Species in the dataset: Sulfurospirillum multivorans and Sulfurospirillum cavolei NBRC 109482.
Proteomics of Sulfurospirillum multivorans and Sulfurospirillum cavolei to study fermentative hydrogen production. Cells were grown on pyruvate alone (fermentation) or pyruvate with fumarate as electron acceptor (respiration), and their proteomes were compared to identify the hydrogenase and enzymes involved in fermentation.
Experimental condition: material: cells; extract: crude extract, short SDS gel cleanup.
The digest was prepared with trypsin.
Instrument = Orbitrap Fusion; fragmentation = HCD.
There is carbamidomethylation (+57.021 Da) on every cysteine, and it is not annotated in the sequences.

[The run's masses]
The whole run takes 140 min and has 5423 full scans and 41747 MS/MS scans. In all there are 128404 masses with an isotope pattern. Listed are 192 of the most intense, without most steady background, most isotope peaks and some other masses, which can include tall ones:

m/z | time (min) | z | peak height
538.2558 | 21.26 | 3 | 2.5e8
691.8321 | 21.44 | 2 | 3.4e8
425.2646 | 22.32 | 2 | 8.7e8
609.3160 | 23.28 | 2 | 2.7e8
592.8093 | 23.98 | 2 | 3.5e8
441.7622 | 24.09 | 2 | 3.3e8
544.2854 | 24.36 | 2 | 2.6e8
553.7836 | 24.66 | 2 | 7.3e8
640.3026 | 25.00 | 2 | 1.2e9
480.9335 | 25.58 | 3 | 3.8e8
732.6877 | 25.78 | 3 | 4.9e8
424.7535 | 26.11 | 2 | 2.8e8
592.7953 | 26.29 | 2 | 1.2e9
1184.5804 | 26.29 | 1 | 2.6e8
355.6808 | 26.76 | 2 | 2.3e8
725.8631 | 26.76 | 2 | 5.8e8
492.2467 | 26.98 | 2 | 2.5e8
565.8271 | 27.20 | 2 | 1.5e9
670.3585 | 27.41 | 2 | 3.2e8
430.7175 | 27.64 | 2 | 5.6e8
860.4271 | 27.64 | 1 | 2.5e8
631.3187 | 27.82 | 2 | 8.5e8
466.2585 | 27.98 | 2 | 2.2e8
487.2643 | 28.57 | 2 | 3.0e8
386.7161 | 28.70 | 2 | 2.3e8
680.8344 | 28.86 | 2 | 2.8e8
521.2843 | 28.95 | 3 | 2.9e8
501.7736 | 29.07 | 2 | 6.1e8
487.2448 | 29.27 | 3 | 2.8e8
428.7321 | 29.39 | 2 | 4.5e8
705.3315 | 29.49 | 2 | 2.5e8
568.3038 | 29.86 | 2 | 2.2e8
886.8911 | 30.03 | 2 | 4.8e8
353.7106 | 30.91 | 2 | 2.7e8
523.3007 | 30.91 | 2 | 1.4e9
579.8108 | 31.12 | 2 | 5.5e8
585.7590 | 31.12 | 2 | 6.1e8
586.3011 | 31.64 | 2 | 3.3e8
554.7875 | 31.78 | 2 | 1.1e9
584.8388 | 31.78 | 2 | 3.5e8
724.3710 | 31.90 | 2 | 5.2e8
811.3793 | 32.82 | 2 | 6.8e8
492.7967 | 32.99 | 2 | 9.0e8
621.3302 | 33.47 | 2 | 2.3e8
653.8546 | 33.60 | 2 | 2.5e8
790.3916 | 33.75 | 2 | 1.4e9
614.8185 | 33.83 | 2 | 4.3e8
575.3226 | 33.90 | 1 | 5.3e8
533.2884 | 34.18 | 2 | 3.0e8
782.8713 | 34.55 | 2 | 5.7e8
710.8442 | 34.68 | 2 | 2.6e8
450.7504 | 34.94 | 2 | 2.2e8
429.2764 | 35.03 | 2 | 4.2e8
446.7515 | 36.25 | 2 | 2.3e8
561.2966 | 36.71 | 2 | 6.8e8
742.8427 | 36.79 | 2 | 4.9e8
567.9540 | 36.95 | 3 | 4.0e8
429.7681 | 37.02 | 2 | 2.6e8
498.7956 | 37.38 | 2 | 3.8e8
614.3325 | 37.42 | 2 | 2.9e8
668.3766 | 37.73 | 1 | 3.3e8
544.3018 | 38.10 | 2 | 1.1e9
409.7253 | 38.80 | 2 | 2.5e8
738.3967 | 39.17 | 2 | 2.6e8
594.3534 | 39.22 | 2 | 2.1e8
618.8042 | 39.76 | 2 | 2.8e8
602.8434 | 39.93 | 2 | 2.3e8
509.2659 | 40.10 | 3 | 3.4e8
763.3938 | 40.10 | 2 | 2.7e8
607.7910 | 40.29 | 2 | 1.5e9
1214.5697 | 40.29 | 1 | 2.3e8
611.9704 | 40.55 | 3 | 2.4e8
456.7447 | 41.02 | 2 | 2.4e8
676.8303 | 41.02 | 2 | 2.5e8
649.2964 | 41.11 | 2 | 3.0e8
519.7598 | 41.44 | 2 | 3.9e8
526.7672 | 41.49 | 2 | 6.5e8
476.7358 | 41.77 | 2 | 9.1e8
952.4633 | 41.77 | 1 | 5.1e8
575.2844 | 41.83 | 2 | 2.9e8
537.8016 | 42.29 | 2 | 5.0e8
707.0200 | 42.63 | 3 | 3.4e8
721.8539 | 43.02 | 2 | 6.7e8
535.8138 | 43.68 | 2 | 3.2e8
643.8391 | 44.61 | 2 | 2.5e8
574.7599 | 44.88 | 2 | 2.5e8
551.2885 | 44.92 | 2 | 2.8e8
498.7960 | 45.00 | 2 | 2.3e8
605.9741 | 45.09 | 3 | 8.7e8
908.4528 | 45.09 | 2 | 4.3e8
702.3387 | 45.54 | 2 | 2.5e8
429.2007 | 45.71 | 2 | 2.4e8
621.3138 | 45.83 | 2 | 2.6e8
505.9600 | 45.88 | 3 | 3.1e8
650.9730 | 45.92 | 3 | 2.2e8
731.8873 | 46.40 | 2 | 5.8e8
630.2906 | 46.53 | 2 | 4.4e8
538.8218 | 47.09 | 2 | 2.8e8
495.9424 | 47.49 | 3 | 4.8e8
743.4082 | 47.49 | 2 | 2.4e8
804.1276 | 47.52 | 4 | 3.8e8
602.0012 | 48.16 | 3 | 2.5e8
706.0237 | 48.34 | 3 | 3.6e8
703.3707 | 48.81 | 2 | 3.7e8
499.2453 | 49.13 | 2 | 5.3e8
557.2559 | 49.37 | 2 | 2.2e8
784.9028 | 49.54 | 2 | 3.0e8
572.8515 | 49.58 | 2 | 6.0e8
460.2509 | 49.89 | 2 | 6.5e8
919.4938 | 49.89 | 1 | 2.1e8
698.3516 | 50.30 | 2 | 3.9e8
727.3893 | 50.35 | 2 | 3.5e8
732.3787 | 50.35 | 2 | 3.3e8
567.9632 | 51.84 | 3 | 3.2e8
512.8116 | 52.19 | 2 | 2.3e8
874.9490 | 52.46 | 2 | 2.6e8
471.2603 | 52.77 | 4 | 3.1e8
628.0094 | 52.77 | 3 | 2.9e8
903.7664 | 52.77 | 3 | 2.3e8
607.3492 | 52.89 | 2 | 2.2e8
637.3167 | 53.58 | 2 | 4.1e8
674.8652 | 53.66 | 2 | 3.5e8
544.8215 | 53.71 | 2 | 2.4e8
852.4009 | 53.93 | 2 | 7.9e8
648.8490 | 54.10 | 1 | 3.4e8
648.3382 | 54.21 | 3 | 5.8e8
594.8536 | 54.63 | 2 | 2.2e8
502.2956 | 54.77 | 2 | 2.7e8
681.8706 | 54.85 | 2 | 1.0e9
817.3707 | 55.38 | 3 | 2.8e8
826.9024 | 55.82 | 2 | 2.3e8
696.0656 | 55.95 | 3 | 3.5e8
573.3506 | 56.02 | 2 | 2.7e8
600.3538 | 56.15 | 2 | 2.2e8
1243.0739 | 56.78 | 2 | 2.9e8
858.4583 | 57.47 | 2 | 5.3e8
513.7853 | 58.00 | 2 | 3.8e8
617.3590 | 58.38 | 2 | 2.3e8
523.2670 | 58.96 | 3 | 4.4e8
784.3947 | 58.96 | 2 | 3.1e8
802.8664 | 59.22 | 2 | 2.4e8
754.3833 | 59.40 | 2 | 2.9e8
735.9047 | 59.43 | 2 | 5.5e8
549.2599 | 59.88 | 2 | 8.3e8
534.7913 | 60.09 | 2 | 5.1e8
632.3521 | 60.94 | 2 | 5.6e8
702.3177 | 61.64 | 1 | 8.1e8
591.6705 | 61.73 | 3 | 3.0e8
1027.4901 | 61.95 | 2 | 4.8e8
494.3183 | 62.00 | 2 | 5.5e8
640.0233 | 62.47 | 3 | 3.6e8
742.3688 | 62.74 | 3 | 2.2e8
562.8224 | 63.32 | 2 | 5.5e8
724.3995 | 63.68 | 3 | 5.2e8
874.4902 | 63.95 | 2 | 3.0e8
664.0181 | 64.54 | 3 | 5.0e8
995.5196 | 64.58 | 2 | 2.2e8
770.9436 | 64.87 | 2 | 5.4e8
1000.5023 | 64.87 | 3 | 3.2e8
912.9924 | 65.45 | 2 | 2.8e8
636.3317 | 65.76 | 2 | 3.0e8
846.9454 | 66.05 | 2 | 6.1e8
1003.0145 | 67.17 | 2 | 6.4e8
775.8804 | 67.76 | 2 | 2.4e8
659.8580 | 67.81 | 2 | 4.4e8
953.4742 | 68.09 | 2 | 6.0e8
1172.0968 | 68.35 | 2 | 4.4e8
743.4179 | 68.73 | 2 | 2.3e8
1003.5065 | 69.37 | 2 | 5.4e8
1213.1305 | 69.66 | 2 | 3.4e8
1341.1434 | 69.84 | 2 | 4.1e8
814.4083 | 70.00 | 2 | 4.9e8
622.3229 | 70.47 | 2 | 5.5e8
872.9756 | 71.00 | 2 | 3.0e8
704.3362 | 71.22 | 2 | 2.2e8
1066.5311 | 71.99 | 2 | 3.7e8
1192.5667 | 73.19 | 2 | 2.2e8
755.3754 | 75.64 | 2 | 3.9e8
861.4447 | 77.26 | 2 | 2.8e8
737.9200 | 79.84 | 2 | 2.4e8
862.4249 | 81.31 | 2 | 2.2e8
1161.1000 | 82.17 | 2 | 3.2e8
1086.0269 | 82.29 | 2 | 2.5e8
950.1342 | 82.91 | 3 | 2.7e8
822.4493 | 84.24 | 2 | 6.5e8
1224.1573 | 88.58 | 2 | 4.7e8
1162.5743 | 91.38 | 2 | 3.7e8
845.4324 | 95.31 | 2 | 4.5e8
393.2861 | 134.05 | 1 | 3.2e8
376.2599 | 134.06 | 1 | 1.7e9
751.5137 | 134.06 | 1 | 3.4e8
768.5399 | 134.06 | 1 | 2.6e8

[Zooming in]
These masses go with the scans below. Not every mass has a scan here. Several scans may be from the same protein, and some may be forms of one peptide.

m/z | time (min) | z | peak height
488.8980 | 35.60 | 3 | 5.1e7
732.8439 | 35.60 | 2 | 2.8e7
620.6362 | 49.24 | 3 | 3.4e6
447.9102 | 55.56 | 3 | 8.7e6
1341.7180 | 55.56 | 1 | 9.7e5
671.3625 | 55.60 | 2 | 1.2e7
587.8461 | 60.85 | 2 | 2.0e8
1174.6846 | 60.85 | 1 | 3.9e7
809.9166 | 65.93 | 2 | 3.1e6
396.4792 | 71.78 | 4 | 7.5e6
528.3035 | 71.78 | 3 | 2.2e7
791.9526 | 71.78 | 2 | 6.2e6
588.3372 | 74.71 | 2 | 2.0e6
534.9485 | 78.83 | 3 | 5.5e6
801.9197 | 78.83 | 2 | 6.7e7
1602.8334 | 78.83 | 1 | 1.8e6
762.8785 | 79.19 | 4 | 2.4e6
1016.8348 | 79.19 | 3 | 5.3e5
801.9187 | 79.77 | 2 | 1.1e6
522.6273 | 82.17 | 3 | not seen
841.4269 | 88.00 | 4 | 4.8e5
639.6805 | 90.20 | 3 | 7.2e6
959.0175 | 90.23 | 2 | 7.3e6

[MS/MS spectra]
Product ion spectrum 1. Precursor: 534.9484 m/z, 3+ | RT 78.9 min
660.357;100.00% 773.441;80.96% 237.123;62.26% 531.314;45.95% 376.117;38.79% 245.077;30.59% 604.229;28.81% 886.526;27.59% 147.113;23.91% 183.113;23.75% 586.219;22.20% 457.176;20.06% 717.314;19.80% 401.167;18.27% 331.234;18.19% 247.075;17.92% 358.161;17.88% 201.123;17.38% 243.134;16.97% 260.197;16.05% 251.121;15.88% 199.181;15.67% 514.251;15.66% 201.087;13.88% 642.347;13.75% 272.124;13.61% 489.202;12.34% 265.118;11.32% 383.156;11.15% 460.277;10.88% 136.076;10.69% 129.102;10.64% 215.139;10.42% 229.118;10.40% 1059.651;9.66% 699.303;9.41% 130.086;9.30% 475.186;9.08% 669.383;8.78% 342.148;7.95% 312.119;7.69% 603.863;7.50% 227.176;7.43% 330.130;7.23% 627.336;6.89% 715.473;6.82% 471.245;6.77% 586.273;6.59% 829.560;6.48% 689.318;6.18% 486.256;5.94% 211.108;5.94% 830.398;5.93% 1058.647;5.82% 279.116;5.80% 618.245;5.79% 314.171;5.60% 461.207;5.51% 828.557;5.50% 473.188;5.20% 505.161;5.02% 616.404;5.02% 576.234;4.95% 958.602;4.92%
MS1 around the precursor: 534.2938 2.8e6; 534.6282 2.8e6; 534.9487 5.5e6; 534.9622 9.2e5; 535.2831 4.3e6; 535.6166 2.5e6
Fragment matches:
y1-H2O	129.102
y1-NH3	130.086
y1	147.113
internal-IL-CO	199.181
internal-EA	201.087
a2	201.123
b2-H2O	211.108
internal-EI-CO	215.139
internal-IL	227.176
b2	229.118
internal-EI	243.134
internal-DE	245.077
internal-MD	247.075
y2	260.197
internal-AEA	272.124
internal-EAE-H2O	312.119
internal-IEA	314.171
internal-EAE	330.130
y3	331.234
b3-H2O	342.148
internal-DEI	358.161
internal-MDE	376.117
internal-EAEA	401.167
b4-H2O	457.176
y4	460.277
internal-DEIL	471.245
b4	475.186
internal-MDEI	489.202
y5	531.314
a5	576.234
b5-H2O	586.219
b5	604.229
y6-H2O	642.347
y6	660.357
a6	689.318
b6-H2O	699.303
b6	717.314
y7	773.441
b7	830.398
y8	886.526
Sequences that fit: {"EVMDEILIEAEAIK": "very high"}
Looks chimeric with: TYMFTELVDKLIK, charge 3, m/z 534.29; its peaks: b2 265.118, y5 616.404, y6 715.473, y7 828.557, y9 1058.647

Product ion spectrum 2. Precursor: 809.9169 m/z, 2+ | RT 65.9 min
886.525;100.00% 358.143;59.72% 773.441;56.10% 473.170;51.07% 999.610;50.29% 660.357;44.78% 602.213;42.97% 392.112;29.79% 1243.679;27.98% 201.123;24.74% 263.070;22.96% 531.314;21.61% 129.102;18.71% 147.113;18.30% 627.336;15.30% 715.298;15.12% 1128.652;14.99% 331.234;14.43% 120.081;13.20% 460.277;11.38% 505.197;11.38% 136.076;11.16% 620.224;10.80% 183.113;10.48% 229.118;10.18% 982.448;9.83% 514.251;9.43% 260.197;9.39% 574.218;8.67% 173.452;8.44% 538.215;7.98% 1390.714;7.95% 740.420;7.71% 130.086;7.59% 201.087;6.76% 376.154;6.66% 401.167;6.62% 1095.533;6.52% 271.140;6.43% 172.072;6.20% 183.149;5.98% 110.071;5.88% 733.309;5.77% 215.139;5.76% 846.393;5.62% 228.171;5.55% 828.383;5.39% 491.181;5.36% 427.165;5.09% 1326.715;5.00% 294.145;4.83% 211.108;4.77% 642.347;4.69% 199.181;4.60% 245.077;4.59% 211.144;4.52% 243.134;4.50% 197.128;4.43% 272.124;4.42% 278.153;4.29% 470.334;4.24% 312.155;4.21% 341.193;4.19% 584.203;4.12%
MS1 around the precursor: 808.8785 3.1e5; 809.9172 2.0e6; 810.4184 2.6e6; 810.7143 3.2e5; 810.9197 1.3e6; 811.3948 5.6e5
Against scan 1, the neutral mass is about 16.00 Da heavier. Shared peaks include scan 1's y1, y2, y3, y4, y5, y6, y7 and y8. Moved by the same mass: scan 1's b4 to 491.181, b5 to 620.224, b6 to 733.309, b7 to 846.393.
Fragment matches:
y1-H2O	129.102
y1-NH3	130.086
y1	147.113
internal-EA	201.087
a2	201.123
b2-H2O	211.108
internal-EI-CO	215.139
b2	229.118
internal-EI	243.134
internal-DE	245.077
y2	260.197
internal-M[+15.9949]D	263.070
internal-AEA	272.124
b3-CH4SO	312.155
y3	331.234
b3-H2O	358.143
b3	376.154
internal-M[+15.9949]DE	392.112
internal-EAEA	401.167
y4	460.277
b4-H2O	473.170
b4	491.181
internal-M[+15.9949]DEI	505.197
y5	531.314
b5-H2O	602.213
b5	620.224
y6-H2O	642.347
y6	660.357
b6-H2O	715.298
b6	733.309
y7	773.441
b7-H2O	828.383
b7	846.393
y8	886.525
y9	999.610
y10	1128.652
y11	1243.679
y12-CH4SO	1326.715
y12	1390.714
Sequences that fit: {"EVM[+15.9949]DEILIEAEAIK": "very high"}

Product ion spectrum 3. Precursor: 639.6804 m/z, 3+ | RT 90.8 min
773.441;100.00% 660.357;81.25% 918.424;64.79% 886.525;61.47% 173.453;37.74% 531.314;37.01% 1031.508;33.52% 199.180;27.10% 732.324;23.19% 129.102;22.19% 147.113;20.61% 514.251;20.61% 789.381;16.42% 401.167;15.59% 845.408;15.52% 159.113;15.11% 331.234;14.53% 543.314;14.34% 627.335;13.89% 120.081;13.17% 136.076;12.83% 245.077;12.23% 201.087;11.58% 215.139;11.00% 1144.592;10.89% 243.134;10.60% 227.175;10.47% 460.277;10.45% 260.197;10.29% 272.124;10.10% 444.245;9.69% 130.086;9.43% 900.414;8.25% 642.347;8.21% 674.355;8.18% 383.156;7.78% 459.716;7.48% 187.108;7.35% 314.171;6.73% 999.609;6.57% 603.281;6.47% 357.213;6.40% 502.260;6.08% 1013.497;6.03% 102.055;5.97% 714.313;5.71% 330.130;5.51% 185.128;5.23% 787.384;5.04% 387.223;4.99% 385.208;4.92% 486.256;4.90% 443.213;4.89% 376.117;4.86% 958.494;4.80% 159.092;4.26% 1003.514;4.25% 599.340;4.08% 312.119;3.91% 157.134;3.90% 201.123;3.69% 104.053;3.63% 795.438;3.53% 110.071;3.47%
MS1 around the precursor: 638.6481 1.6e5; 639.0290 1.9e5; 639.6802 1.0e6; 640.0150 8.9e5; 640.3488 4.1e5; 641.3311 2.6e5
Compared with scan 1, this peptide measures about 314.20 Da heavier. Shared peaks include that scan's y1, y2, y3, y4, y5, y6, y7 and y8. Shifted by that mass: that scan's b2 to 543.314 (b5 here), b4 to 789.381 (b7 here), b5 to 918.424 (b8 here), b6 to 1031.508 (b9 here), b7 to 1144.592 (b10 here).
Fragment matches:
imm. E	102.055
imm. M	104.053
y1-H2O	129.102
y1-NH3	130.086
y1	147.113
internal-AI-CO	157.134
a2	159.113
internal-AI	185.128
b2	187.108
internal-IL-CO	199.180
internal-EA	201.087
internal-EI-CO	215.139
internal-IL	227.175
internal-EI	243.134
internal-DE	245.077
y2	260.197
internal-AEA	272.124
internal-EAE-H2O	312.119
internal-IEA	314.171
internal-EAE	330.130
y3	331.234
internal-VKE	357.213
internal-MDE	376.117
internal-AEAI	385.208
y7(2+)	387.223
internal-EAEA	401.167
internal-IEAE	443.213
b4	444.245
b8(2+)	459.716
y4	460.277
y5	531.314
b5	543.314
y6-H2O	642.347
y6	660.357
b6	674.355
y7	773.441
b7	789.381
y8	886.525
b8-H2O	900.414
b8	918.424
y9	999.609
a9	1003.514
b9-H2O	1013.497
b9	1031.508
b10	1144.592
Sequences that fit: {"SVKEVMDEILIEAEAIK": "very high"}

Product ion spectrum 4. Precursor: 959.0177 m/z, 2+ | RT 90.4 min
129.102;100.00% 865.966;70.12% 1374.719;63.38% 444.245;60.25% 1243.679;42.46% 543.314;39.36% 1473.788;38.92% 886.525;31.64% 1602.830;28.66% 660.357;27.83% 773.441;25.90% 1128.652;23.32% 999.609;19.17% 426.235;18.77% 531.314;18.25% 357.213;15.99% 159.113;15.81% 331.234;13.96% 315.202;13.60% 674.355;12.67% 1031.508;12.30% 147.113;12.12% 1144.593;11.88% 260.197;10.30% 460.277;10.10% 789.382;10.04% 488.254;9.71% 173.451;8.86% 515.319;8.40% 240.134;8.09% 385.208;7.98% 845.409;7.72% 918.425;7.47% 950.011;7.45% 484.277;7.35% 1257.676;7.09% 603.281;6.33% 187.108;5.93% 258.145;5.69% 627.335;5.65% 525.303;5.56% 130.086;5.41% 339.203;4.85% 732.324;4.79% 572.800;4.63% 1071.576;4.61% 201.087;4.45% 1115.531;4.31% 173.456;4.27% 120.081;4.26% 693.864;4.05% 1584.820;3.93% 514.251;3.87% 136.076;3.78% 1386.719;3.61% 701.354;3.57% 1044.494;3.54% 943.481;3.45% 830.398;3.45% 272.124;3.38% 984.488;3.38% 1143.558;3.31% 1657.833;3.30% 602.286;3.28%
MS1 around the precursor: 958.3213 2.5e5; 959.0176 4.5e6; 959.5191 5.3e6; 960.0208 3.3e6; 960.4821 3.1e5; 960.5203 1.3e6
Same neutral mass as scan 3, at another charge and at about the same time. The peaks in common include that scan's y2, y3, y4, y5, y6, y7, y8 and y9.
Fragment matches:
y1-H2O	129.102
y1-NH3	130.086
y1	147.113
a2	159.113
b2	187.108
internal-EA	201.087
internal-KE-H2O	240.134
internal-KE	258.145
y2	260.197
internal-AEA	272.124
b3	315.202
y3	331.234
internal-VKE-H2O	339.203
internal-VKE	357.213
internal-AEAI	385.208
b4-H2O	426.235
b4	444.245
y4	460.277
internal-KEVM	488.254
a5	515.319
b5-H2O	525.303
y5	531.314
b5	543.314
b10(2+)	572.800
y6	660.357
b6	674.355
b12(2+)	693.864
y7	773.441
b7	789.382
y15(2+)	865.966
y8	886.525
b8	918.425
parent-H2O(2+)	950.011
y9	999.609
b9	1031.508
y10	1128.652
b10	1144.593
y11	1243.679
b11	1257.676
y12	1374.719
b12	1386.719
y13	1473.788
y14-H2O	1584.820
y14	1602.830
b15	1657.833
Sequences that fit: {"SVKEVMDEILIEAEAIK": "very high"}

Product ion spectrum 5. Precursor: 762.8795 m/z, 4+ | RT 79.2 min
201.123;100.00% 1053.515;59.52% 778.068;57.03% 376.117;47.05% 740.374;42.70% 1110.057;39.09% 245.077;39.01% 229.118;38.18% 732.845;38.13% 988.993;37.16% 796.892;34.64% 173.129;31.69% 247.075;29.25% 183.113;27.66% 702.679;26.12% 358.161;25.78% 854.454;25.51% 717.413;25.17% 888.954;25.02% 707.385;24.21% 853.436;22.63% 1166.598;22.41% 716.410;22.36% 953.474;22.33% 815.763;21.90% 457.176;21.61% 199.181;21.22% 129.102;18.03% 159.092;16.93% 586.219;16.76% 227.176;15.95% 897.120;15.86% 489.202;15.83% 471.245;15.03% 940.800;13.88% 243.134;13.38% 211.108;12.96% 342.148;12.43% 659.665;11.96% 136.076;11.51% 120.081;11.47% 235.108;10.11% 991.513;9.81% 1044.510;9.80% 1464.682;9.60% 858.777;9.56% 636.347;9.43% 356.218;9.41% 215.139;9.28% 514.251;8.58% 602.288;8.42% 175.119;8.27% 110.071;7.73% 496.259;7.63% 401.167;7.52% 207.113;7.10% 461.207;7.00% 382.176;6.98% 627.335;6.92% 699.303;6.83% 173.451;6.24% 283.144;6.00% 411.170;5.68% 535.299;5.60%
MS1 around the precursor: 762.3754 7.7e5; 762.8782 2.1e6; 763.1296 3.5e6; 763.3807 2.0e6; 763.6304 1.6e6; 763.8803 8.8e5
Fragment matches:
imm. H	110.071
imm. F	120.081
y1	175.119
internal-IL-CO	199.181
a2	201.123
b2-H2O	211.108
internal-EI-CO	215.139
internal-IL	227.176
b2	229.118
internal-EI	243.134
internal-DE	245.077
internal-MD	247.075
b3-H2O	342.148
internal-EIL	356.218
internal-DEI	358.161
internal-MDE	376.117
internal-EAEA	401.167
b4-H2O	457.176
internal-DEIL	471.245
internal-MDEI	489.202
y8(2+)	496.259
y4	535.299
b5-H2O	586.219
y5	636.347
y18(3+)	659.665
b6-H2O	699.303
y19(3+)	702.679
y6	707.385
y13(2+)	732.845
y20(3+)	740.374
y21(3+)	778.068
y14(2+)	796.892
y22(3+)	815.763
y15(2+)	853.436
y7	854.454
y23(3+)	858.777
y16(2+)	888.954
y24(3+)	897.120
y25(3+)	940.800
y17(2+)	953.474
y18(2+)	988.993
y8	991.513
y19-H2O(2+)	1044.510
y19(2+)	1053.515
y20(2+)	1110.057
y21(2+)	1166.598
y13	1464.682
Sequences that fit: {"EVMDEILIEAEAIKGAGCQHFATFVNR": "very high"}

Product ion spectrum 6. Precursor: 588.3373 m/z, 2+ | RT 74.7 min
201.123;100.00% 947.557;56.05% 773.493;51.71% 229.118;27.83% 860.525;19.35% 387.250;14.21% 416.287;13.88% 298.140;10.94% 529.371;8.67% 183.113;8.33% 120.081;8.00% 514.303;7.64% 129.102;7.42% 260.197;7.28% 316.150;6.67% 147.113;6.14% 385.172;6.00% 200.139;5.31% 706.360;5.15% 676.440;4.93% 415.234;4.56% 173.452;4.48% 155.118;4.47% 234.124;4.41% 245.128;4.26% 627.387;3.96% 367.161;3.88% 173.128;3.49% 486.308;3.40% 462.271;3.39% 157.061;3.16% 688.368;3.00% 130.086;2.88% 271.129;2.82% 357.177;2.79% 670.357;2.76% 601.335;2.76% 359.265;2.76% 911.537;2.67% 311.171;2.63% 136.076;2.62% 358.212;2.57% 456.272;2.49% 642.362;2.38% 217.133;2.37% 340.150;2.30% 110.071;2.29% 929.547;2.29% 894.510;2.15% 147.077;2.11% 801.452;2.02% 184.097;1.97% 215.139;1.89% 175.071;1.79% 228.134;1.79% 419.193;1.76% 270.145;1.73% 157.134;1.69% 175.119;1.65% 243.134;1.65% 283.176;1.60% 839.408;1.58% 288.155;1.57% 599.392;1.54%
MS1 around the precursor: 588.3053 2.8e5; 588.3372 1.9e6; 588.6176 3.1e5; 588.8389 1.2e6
Fragment matches:
imm. F	120.081
y1-H2O	129.102
y1-NH3	130.086
internal-SS-CO	147.077
y1	147.113
internal-SS-H2O	157.061
internal-SS	175.071
a2	201.123
internal-PF-CO	217.133
b2	229.118
internal-PF	245.128
y2	260.197
a3	288.155
b3-H2O	298.140
b3	316.150
internal-PFI	358.212
y3	359.265
b4-H2O	385.172
y7(2+)	387.250
internal-PFIG	415.234
y4	416.287
internal-SSPF	419.193
internal-PFIGV	514.303
y5	529.371
internal-PFIGVL	627.387
y6	676.440
y7	773.493
y8	860.525
y9-H2O	929.547
y9	947.557
Sequences that fit: {"N[+0.9840]LSSPFIGVLK": "very high"}

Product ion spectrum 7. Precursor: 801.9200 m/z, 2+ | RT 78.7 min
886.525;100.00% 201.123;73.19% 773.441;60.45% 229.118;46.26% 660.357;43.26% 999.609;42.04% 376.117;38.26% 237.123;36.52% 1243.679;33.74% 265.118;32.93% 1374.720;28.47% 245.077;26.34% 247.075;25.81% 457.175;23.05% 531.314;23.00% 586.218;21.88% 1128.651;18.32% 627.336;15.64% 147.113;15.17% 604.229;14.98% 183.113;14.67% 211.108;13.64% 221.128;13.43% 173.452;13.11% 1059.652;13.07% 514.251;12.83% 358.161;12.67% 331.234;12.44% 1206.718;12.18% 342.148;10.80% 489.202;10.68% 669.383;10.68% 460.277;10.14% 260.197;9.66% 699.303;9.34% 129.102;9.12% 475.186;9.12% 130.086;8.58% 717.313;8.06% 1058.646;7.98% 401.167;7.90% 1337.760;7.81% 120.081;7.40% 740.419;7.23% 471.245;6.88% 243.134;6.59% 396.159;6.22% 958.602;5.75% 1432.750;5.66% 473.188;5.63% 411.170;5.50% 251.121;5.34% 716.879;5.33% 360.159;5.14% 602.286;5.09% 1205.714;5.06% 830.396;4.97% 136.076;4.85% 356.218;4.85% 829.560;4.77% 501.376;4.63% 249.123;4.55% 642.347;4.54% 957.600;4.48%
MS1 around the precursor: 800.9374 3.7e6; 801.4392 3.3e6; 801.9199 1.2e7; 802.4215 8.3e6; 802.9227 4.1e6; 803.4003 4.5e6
The same neutral mass as scan 1, at another charge and at about the same time. Recurring here: scan 1's y1, y2, y3, y4, y5, y6, y7 and y8.
Fragment matches:
y1-H2O	129.102
y1-NH3	130.086
y1	147.113
a2	201.123
b2-H2O	211.108
b2	229.118
internal-EI	243.134
internal-DE	245.077
internal-MD	247.075
y2	260.197
y3	331.234
b3-H2O	342.148
internal-EIL	356.218
internal-DEI	358.161
b3	360.159
internal-MDE	376.117
internal-EAEA	401.167
b4-H2O	457.175
y4	460.277
internal-DEIL	471.245
b4	475.186
internal-MDEI	489.202
y5	531.314
b5-H2O	586.218
b5	604.229
y6-H2O	642.347
y6	660.357
b6-H2O	699.303
b6	717.313
y7	773.441
b7	830.396
y8	886.525
y9	999.609
y10	1128.651
y11	1243.679
y12	1374.720
Sequences that fit: {"EVMDEILIEAEAIK": "very high"}

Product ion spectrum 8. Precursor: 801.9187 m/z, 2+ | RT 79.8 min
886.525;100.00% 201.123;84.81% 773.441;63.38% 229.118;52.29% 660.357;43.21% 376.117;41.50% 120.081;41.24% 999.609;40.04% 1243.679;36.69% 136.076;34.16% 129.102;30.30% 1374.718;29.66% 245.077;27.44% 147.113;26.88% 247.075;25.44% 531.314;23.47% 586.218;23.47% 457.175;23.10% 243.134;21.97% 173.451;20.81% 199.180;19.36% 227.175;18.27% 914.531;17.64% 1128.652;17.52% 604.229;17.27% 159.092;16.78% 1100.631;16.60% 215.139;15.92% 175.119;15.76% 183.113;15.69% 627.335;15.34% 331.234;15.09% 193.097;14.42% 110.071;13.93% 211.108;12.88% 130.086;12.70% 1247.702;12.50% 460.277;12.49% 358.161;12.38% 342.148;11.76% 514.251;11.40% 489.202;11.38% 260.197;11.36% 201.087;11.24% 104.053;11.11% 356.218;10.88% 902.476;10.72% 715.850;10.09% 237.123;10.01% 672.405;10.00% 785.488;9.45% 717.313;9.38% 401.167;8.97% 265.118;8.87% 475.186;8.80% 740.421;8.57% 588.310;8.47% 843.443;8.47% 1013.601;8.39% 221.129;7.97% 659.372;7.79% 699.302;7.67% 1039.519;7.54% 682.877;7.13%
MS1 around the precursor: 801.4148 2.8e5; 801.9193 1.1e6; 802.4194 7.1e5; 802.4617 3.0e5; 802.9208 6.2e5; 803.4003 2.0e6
Same neutral mass as scan 1, at another charge. Shared peaks include that scan's y1, y2, y3, y4, y5, y6, y7 and y8.
Fragment matches:
imm. M	104.053
y1-H2O	129.102
y1-NH3	130.086
y1	147.113
internal-IL-CO	199.180
internal-EA	201.087
a2	201.123
b2-H2O	211.108
internal-EI-CO	215.139
internal-IL	227.175
b2	229.118
internal-EI	243.134
internal-DE	245.077
internal-MD	247.075
y2	260.197
y3	331.234
b3-H2O	342.148
internal-EIL	356.218
internal-DEI	358.161
internal-MDE	376.117
internal-EAEA	401.167
b4-H2O	457.175
y4	460.277
b4	475.186
internal-MDEI	489.202
y5	531.314
b5-H2O	586.218
b5	604.229
y6	660.357
b6-H2O	699.302
b6	717.313
y7	773.441
y8	886.525
y9	999.609
y10	1128.652
y11	1243.679
y12	1374.718
Sequences that fit: {"EVMDEILIEAEAIK": "very high"}

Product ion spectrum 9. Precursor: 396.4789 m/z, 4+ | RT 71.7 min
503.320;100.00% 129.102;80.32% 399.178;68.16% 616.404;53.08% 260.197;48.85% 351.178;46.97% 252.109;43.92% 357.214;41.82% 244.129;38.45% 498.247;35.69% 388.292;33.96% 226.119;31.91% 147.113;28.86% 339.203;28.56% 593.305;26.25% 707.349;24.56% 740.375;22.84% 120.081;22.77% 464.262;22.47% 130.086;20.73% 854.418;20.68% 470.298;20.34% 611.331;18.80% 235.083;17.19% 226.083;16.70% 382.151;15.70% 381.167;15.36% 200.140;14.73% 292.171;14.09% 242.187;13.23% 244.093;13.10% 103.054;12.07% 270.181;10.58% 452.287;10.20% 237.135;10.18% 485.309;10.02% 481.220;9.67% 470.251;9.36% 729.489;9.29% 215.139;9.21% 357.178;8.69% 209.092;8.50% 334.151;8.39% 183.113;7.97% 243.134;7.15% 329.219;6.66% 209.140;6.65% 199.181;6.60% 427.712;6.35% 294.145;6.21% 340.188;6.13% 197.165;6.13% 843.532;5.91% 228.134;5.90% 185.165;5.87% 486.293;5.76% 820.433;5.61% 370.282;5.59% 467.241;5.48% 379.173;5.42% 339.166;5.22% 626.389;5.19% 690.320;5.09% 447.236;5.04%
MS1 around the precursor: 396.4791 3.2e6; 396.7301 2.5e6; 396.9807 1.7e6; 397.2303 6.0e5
Fragment matches:
imm. F	120.081
y1-H2O	129.102
y1-NH3	130.086
y1	147.113
internal-NL-CO	200.140
internal-HV-CO	209.140
internal-LE-CO	215.139
internal-EN-H2O	226.083
internal-NL	228.134
internal-HV	237.135
y2-H2O	242.187
internal-LE	243.134
internal-EN	244.093
internal-DK	244.129
internal-NH	252.109
y2	260.197
internal-LEN-H2O	339.166
internal-NHV	351.178
internal-LEN	357.178
internal-IDK	357.214
y3-H2O	370.282
b3-H2O	381.167
b3-NH3	382.151
y3	388.292
b3	399.178
b7(2+)	427.712
internal-NHVL	464.262
a4	470.251
internal-LIDK	470.298
b4-NH3	481.220
y4-H2O	485.309
y4-NH3	486.293
b4	498.247
y4	503.320
b5	611.331
y5	616.404
y6	729.489
b6	740.375
y7	843.532
b7	854.418
Sequences that fit: {"FNHVLENLIDKLK": "very high"}

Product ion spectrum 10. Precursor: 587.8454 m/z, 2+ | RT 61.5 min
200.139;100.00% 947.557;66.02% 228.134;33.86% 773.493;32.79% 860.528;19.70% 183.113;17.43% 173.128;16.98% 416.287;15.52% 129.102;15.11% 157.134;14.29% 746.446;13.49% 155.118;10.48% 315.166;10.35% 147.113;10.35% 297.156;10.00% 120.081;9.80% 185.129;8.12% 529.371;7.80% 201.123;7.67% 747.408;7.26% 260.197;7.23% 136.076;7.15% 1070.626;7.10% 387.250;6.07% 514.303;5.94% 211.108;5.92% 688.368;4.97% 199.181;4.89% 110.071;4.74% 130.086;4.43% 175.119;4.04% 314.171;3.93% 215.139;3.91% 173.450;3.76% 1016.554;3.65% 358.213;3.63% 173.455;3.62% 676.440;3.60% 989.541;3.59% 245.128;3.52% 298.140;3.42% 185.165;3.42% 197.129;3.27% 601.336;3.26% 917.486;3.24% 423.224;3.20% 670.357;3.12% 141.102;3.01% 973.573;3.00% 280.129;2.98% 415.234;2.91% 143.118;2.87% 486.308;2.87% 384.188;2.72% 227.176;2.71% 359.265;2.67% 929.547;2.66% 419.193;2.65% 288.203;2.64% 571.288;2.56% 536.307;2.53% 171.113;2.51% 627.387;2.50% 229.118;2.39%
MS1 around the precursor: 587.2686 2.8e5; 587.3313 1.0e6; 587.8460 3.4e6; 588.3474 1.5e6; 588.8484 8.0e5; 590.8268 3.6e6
Against scan 6, this peptide measures about 0.98 Da lighter. Recurring here: that scan's y3, y4, y5, y6, y7, y7(2+), y8 and y9. Shifted by that mass: that scan's b2 to 228.134, b3 to 315.166.
Fragment matches:
imm. F	120.081
y1-H2O	129.102
y1-NH3	130.086
internal-IG-CO	143.118
y1	147.113
internal-IG	171.113
a2	200.139
b2-NH3	211.108
b2	228.134
internal-PF	245.128
y2	260.197
b3-H2O	297.156
b3-NH3	298.140
b3	315.166
internal-PFI	358.213
y3	359.265
b4-H2O	384.188
y7(2+)	387.250
internal-PFIG	415.234
y4	416.287
internal-SSPF	419.193
internal-PFIGV	514.303
y5	529.371
internal-PFIGVL	627.387
y6	676.440
y7	773.493
y8	860.528
y9-H2O	929.547
y9	947.557
Sequences that fit: {"NLSSPFIGVLK": "very high"}
Looks chimeric with: LSNLPILFEK, charge 2, m/z 587.35; its peaks: b2 201.123, y3 423.224, y4 536.307, y6 746.446, y8 973.573

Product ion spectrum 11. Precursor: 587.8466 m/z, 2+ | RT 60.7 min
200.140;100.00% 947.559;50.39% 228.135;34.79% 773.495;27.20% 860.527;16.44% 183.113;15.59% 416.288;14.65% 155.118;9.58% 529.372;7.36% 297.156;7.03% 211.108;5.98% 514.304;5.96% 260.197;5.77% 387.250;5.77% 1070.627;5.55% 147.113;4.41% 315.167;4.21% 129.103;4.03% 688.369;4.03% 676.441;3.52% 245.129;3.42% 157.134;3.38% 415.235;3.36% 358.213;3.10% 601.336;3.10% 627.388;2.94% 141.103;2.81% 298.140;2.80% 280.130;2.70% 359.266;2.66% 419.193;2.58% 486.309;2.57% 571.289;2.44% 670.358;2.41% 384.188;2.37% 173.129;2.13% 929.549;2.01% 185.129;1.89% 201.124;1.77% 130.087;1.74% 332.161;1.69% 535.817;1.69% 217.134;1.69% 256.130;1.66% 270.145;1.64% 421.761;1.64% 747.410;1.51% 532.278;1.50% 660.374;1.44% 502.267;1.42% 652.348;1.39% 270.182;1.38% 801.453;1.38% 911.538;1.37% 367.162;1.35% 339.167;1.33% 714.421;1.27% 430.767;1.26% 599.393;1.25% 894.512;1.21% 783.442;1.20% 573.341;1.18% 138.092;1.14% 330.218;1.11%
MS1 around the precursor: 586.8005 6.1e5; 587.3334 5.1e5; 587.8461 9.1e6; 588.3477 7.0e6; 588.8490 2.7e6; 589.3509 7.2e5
Same precursor as scan 10. Recurring here: scan 10's y3, y4, y5, y6, y7, y7(2+), y8 and y9.
Fragment matches:
y1-H2O	129.103
y1-NH3	130.087
y1	147.113
internal-LS-CO	173.129
internal-LS-H2O	183.113
a2	200.140
internal-LS	201.124
b2-NH3	211.108
internal-PF-CO	217.134
b2	228.135
internal-PF	245.129
y2	260.197
internal-IGV	270.182
b3-H2O	297.156
b3-NH3	298.140
b3	315.167
internal-SPF	332.161
internal-PFI	358.213
y3	359.266
b4-H2O	384.188
y7(2+)	387.250
internal-PFIG	415.235
y4	416.288
internal-SSPF	419.193
y8-H2O(2+)	421.761
y8(2+)	430.767
internal-PFIGV	514.304
y5	529.372
internal-PFIGVL	627.388
y6	676.441
y7	773.495
y8	860.527
y9-H2O	929.549
y9	947.559
Sequences that fit: {"NLSSPFIGVLK": "very high"}

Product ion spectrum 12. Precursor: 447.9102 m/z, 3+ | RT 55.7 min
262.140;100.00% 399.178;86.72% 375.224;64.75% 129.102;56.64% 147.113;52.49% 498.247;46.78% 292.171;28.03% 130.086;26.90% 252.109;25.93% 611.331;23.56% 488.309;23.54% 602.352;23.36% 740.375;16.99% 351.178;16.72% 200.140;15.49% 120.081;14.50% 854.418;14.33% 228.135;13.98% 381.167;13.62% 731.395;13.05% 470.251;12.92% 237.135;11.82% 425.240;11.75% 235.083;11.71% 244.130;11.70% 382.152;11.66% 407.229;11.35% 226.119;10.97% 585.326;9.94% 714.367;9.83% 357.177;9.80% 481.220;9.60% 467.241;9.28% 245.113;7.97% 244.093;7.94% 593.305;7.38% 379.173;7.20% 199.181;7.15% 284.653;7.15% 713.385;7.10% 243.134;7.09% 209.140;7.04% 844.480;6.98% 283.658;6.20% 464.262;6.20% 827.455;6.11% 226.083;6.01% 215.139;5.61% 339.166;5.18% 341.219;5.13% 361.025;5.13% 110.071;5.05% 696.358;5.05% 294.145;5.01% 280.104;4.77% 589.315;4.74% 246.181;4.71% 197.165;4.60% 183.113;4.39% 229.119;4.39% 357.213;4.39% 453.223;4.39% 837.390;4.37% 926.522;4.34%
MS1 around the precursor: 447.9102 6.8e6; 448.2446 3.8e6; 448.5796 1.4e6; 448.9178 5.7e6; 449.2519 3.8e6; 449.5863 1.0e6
Against scan 9, this peptide measures about 241.18 Da lighter. Shared peaks include that scan's b3, b4, b5, b6, b7 and y1. Moved by the same mass: that scan's y4 to 262.140 (y2 here), y5 to 375.224 (y3 here), y6 to 488.309 (y4 here), y7 to 602.352 (y5 here).
Fragment matches:
imm. H	110.071
imm. F	120.081
y1-H2O	129.102
y1-NH3	130.086
y1	147.113
internal-NL-CO	200.140
internal-HV-CO	209.140
internal-LE-CO	215.139
internal-EN-H2O	226.083
internal-NL	228.135
internal-ID	229.119
internal-HV	237.135
internal-LE	243.134
internal-EN	244.093
y2-H2O	244.130
y2-NH3	245.113
internal-NH	252.109
y2	262.140
internal-LEN-H2O	339.166
internal-NLI	341.219
internal-NHV	351.178
internal-LEN	357.177
y3-H2O	357.213
y3	375.224
b3-H2O	381.167
b3-NH3	382.152
b3	399.178
internal-NHVL	464.262
a4	470.251
b4-NH3	481.220
y4	488.309
b4	498.247
y5-NH3	585.326
y5	602.352
b5	611.331
y6-H2O	713.385
y6-NH3	714.367
y6	731.395
b6	740.375
y7-NH3	827.455
b7-NH3	837.390
y7	844.480
b7	854.418
y8-NH3	926.522
Sequences that fit: {"FNHVLENLIDK": "very high"}

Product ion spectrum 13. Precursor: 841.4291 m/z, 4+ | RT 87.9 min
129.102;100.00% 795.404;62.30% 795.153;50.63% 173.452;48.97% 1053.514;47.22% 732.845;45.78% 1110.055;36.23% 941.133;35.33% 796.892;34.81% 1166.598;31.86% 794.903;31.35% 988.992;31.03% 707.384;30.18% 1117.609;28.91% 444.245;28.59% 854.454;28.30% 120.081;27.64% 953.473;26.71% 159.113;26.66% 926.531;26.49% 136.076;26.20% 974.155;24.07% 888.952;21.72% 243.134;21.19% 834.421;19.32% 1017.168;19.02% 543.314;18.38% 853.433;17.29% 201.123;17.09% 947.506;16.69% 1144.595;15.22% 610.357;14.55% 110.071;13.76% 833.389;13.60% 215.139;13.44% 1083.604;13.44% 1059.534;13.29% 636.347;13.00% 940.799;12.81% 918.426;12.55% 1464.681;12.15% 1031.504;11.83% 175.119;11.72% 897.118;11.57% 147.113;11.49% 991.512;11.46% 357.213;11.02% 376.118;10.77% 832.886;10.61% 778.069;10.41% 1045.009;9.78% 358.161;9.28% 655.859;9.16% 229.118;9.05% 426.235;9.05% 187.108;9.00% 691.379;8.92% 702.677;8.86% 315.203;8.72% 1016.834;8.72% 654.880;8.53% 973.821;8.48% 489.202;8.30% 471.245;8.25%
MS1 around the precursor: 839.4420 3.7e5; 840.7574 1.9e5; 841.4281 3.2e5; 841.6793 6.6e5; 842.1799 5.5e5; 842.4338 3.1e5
Relative to scan 5, the neutral mass is about 314.20 Da heavier. Recurring here: that scan's y18(2+), y19(2+), y19(3+), y20(2+), y21(2+), y21(3+), y24(3+) and y25(3+). Moved by the same mass: scan 5's b2 to 543.314 (b5 here).
Fragment matches:
imm. H	110.071
imm. F	120.081
a2	159.113
y1	175.119
b2	187.108
internal-EV-CO	201.123
internal-EI-CO	215.139
internal-EV	229.118
internal-EI	243.134
b3	315.203
internal-VKE	357.213
internal-DEI	358.161
internal-MDE	376.118
b4-H2O	426.235
b4	444.245
internal-DEIL	471.245
internal-MDEI	489.202
b5	543.314
y5	636.347
y19(3+)	702.677
y6	707.384
y13(2+)	732.845
y21(3+)	778.069
y28(4+)	794.903
y28(4+) iso1	795.153
y28(4+) iso2	795.404
y14(2+)	796.892
y15(2+)	853.433
y7	854.454
y16(2+)	888.952
y24(3+)	897.118
b8	918.426
y25(3+)	940.799
y25(3+) iso1	941.133
y17(2+)	953.473
y26(3+)	973.821
y26(3+) iso1	974.155
y18(2+)	988.992
y8	991.512
y27(3+)	1016.834
y27(3+) iso1	1017.168
b9	1031.504
y19-NH3(2+)	1045.009
y19(2+)	1053.514
y28(3+)	1059.534
y20(2+)	1110.055
b10	1144.595
y21(2+)	1166.598
y13	1464.681
Sequences that fit: {"SVKEVMDEILIEAEAIKGAGCQHFATFVNR": "very high"}

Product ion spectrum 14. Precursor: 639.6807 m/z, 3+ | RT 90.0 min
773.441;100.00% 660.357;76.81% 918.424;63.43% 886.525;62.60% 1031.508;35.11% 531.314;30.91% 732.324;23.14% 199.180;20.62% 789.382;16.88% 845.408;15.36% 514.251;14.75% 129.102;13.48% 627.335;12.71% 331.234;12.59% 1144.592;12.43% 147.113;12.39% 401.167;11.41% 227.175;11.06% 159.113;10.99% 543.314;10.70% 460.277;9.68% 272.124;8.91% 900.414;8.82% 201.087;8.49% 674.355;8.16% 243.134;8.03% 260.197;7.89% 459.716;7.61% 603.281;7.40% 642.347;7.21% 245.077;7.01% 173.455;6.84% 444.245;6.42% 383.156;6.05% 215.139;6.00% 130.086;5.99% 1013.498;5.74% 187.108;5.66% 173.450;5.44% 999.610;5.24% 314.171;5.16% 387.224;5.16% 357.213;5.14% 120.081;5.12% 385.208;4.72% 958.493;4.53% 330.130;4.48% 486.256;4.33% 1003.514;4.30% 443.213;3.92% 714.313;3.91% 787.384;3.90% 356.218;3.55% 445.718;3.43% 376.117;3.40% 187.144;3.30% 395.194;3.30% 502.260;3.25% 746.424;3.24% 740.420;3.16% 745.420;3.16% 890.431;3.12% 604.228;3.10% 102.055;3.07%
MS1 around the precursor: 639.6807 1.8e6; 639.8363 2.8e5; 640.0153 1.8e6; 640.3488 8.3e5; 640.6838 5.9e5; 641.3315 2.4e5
The same neutral mass as scan 4, at another charge and at about the same time. Shared peaks include that scan's y2, y3, y4, y5, y6, y7, y8 and y9.
Fragment matches:
imm. E	102.055
y1-H2O	129.102
y1-NH3	130.086
y1	147.113
a2	159.113
b2	187.108
internal-IL-CO	199.180
internal-EA	201.087
internal-EI-CO	215.139
internal-IL	227.175
internal-EI	243.134
internal-DE	245.077
y2	260.197
internal-AEA	272.124
internal-IEA	314.171
internal-EAE	330.130
y3	331.234
internal-EIL	356.218
internal-VKE	357.213
internal-MDE	376.117
internal-AEAI	385.208
y7(2+)	387.224
b7(2+)	395.194
internal-EAEA	401.167
internal-IEAE	443.213
b4	444.245
b8(2+)	459.716
y4	460.277
y5	531.314
b5	543.314
y6-H2O	642.347
y6	660.357
b6	674.355
y7	773.441
b7	789.382
y8	886.525
a8	890.431
b8-H2O	900.414
b8	918.424
y9	999.610
a9	1003.514
b9-H2O	1013.498
b9	1031.508
b10	1144.592
Sequences that fit: {"SVKEVMDEILIEAEAIK": "very high"}

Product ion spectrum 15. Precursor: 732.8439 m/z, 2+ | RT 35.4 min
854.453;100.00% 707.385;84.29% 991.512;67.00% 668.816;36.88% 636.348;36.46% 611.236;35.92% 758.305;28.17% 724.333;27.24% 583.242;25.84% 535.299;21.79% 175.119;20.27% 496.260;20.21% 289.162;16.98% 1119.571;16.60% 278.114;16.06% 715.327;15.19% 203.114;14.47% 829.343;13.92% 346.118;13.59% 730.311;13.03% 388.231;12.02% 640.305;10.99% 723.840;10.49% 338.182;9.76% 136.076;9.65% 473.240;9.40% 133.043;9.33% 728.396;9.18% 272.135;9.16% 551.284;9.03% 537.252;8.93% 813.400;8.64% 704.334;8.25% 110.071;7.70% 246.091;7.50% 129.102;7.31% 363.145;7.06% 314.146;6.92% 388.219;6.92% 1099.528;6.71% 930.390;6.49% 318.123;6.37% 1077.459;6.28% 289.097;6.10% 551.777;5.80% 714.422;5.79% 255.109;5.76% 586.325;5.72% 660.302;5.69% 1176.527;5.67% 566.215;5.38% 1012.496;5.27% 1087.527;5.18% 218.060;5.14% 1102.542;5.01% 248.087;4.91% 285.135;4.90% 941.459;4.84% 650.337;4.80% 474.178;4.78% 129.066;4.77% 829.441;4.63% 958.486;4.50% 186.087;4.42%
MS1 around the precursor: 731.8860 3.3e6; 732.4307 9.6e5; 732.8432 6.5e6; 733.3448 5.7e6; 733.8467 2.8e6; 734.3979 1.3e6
Compared with scan 5, this peptide measures about 1583.82 Da lighter. Recurring here: that scan's y1, y4, y5, y6, y7, y8 and y8(2+).
Fragment matches:
imm. H	110.071
b2	129.066
imm. C(cam)	133.043
y1	175.119
b3	186.087
internal-GC	218.060
y2-NH3	272.135
internal-HF	285.135
internal-CQ	289.097
y2	289.162
a4	318.123
b4	346.118
y3	388.231
b5	474.178
y8(2+)	496.260
y4	535.299
y9-H2O(2+)	551.284
y9-NH3(2+)	551.777
a6	583.242
b6	611.236
y5	636.348
y10(2+)	640.305
y11-NH3(2+)	660.302
y11(2+)	668.816
y12(2+)	704.334
y6	707.385
parent-H2O(2+)	723.840
parent-NH3(2+)	724.333
a7	730.311
b7	758.305
b8	829.343
y7	854.453
b9	930.390
y8	991.512
b10	1077.459
y9-NH3	1102.542
y9	1119.571
b11	1176.527
Sequences that fit: {"GAGCQHFATFVNR": "very high"}

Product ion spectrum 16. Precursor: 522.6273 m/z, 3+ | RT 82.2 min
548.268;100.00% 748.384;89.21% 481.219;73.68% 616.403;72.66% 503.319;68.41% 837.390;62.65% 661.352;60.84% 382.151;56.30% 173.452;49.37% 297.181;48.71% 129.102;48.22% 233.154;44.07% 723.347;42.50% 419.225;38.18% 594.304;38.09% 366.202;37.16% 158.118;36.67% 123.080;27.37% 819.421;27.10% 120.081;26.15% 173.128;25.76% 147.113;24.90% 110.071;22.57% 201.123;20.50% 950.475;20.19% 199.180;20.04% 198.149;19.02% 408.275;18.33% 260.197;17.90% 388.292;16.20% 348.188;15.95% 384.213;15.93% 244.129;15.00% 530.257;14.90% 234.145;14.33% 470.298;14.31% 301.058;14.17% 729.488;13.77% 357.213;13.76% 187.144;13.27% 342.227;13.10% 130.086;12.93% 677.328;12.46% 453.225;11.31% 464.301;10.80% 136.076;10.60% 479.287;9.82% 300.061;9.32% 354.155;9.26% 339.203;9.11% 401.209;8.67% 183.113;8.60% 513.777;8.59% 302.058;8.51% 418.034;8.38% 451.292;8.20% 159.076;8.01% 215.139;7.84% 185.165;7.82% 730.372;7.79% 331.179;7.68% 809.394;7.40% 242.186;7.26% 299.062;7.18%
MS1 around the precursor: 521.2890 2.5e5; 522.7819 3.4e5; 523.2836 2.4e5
Relative to scan 9, this peptide measures about 17.03 Da lighter. Shared peaks include that scan's y1, y2, y3, y4, y5 and y6. Shifted by that mass: scan 9's b3 to 382.151, b4 to 481.219, b5 to 594.304, b6 to 723.347, b7 to 837.390.
Fragment matches:
imm. H	110.071
imm. F	120.081
y1-H2O	129.102
y1-NH3	130.086
y1	147.113
y2-H2O	242.186
y2	260.197
a3	354.155
internal-IDK	357.213
b3	382.151
y3	388.292
a4	453.225
internal-LIDK	470.298
b4	481.219
y4	503.319
b5	594.304
y5	616.403
b6	723.347
y6	729.488
a7	809.394
b7	837.390
b8	950.475
Sequences that fit: {"FN[-17.0265]HVLENLIDKLK": "moderate"}

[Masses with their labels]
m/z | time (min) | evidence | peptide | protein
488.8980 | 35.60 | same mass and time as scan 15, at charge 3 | GAGCQHFATFVNR | pta
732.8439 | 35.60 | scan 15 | GAGCQHFATFVNR | pta
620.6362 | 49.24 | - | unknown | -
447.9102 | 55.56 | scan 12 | FNHVLENLIDK | pta
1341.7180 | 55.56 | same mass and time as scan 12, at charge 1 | FNHVLENLIDK | pta
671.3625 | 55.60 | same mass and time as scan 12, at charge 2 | FNHVLENLIDK | pta
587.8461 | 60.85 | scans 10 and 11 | NLSSPFIGVLK | pta
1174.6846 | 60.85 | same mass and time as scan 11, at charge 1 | NLSSPFIGVLK | pta
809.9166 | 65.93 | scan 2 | EVM[+15.9949]DEILIEAEAIK | pta
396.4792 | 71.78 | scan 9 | FNHVLENLIDKLK | pta
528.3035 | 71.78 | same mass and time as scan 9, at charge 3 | FNHVLENLIDKLK | pta
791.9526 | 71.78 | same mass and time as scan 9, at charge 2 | FNHVLENLIDKLK | pta
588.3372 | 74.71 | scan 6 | N[+0.9840]LSSPFIGVLK | pta
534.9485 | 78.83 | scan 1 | EVMDEILIEAEAIK | pta
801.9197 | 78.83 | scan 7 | EVMDEILIEAEAIK | pta
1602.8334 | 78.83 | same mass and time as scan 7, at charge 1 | EVMDEILIEAEAIK | pta
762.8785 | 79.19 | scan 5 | EVMDEILIEAEAIKGAGCQHFATFVNR | pta
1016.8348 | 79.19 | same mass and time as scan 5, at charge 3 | EVMDEILIEAEAIKGAGCQHFATFVNR | pta
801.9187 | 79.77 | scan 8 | EVMDEILIEAEAIK | pta
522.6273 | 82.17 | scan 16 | FN[-17.0265]HVLENLIDKLK (uncertain) | pta, if the peptide is right
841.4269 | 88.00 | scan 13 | SVKEVMDEILIEAEAIKGAGCQHFATFVNR | pta
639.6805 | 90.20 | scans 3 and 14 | SVKEVMDEILIEAEAIK | pta
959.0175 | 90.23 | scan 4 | SVKEVMDEILIEAEAIK | pta

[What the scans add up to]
- Scans 1, 2, 3, 4, 5, 6, 7, 8, 9, 10, 11, 12, 13, 14 and 15: 8 peptides of Phosphate acetyltransferase (pta, A0AA86DY27). These scans cover residues 85-97, 131-141 and 146-175 of its 702 residues. Scan 16 may belong here too.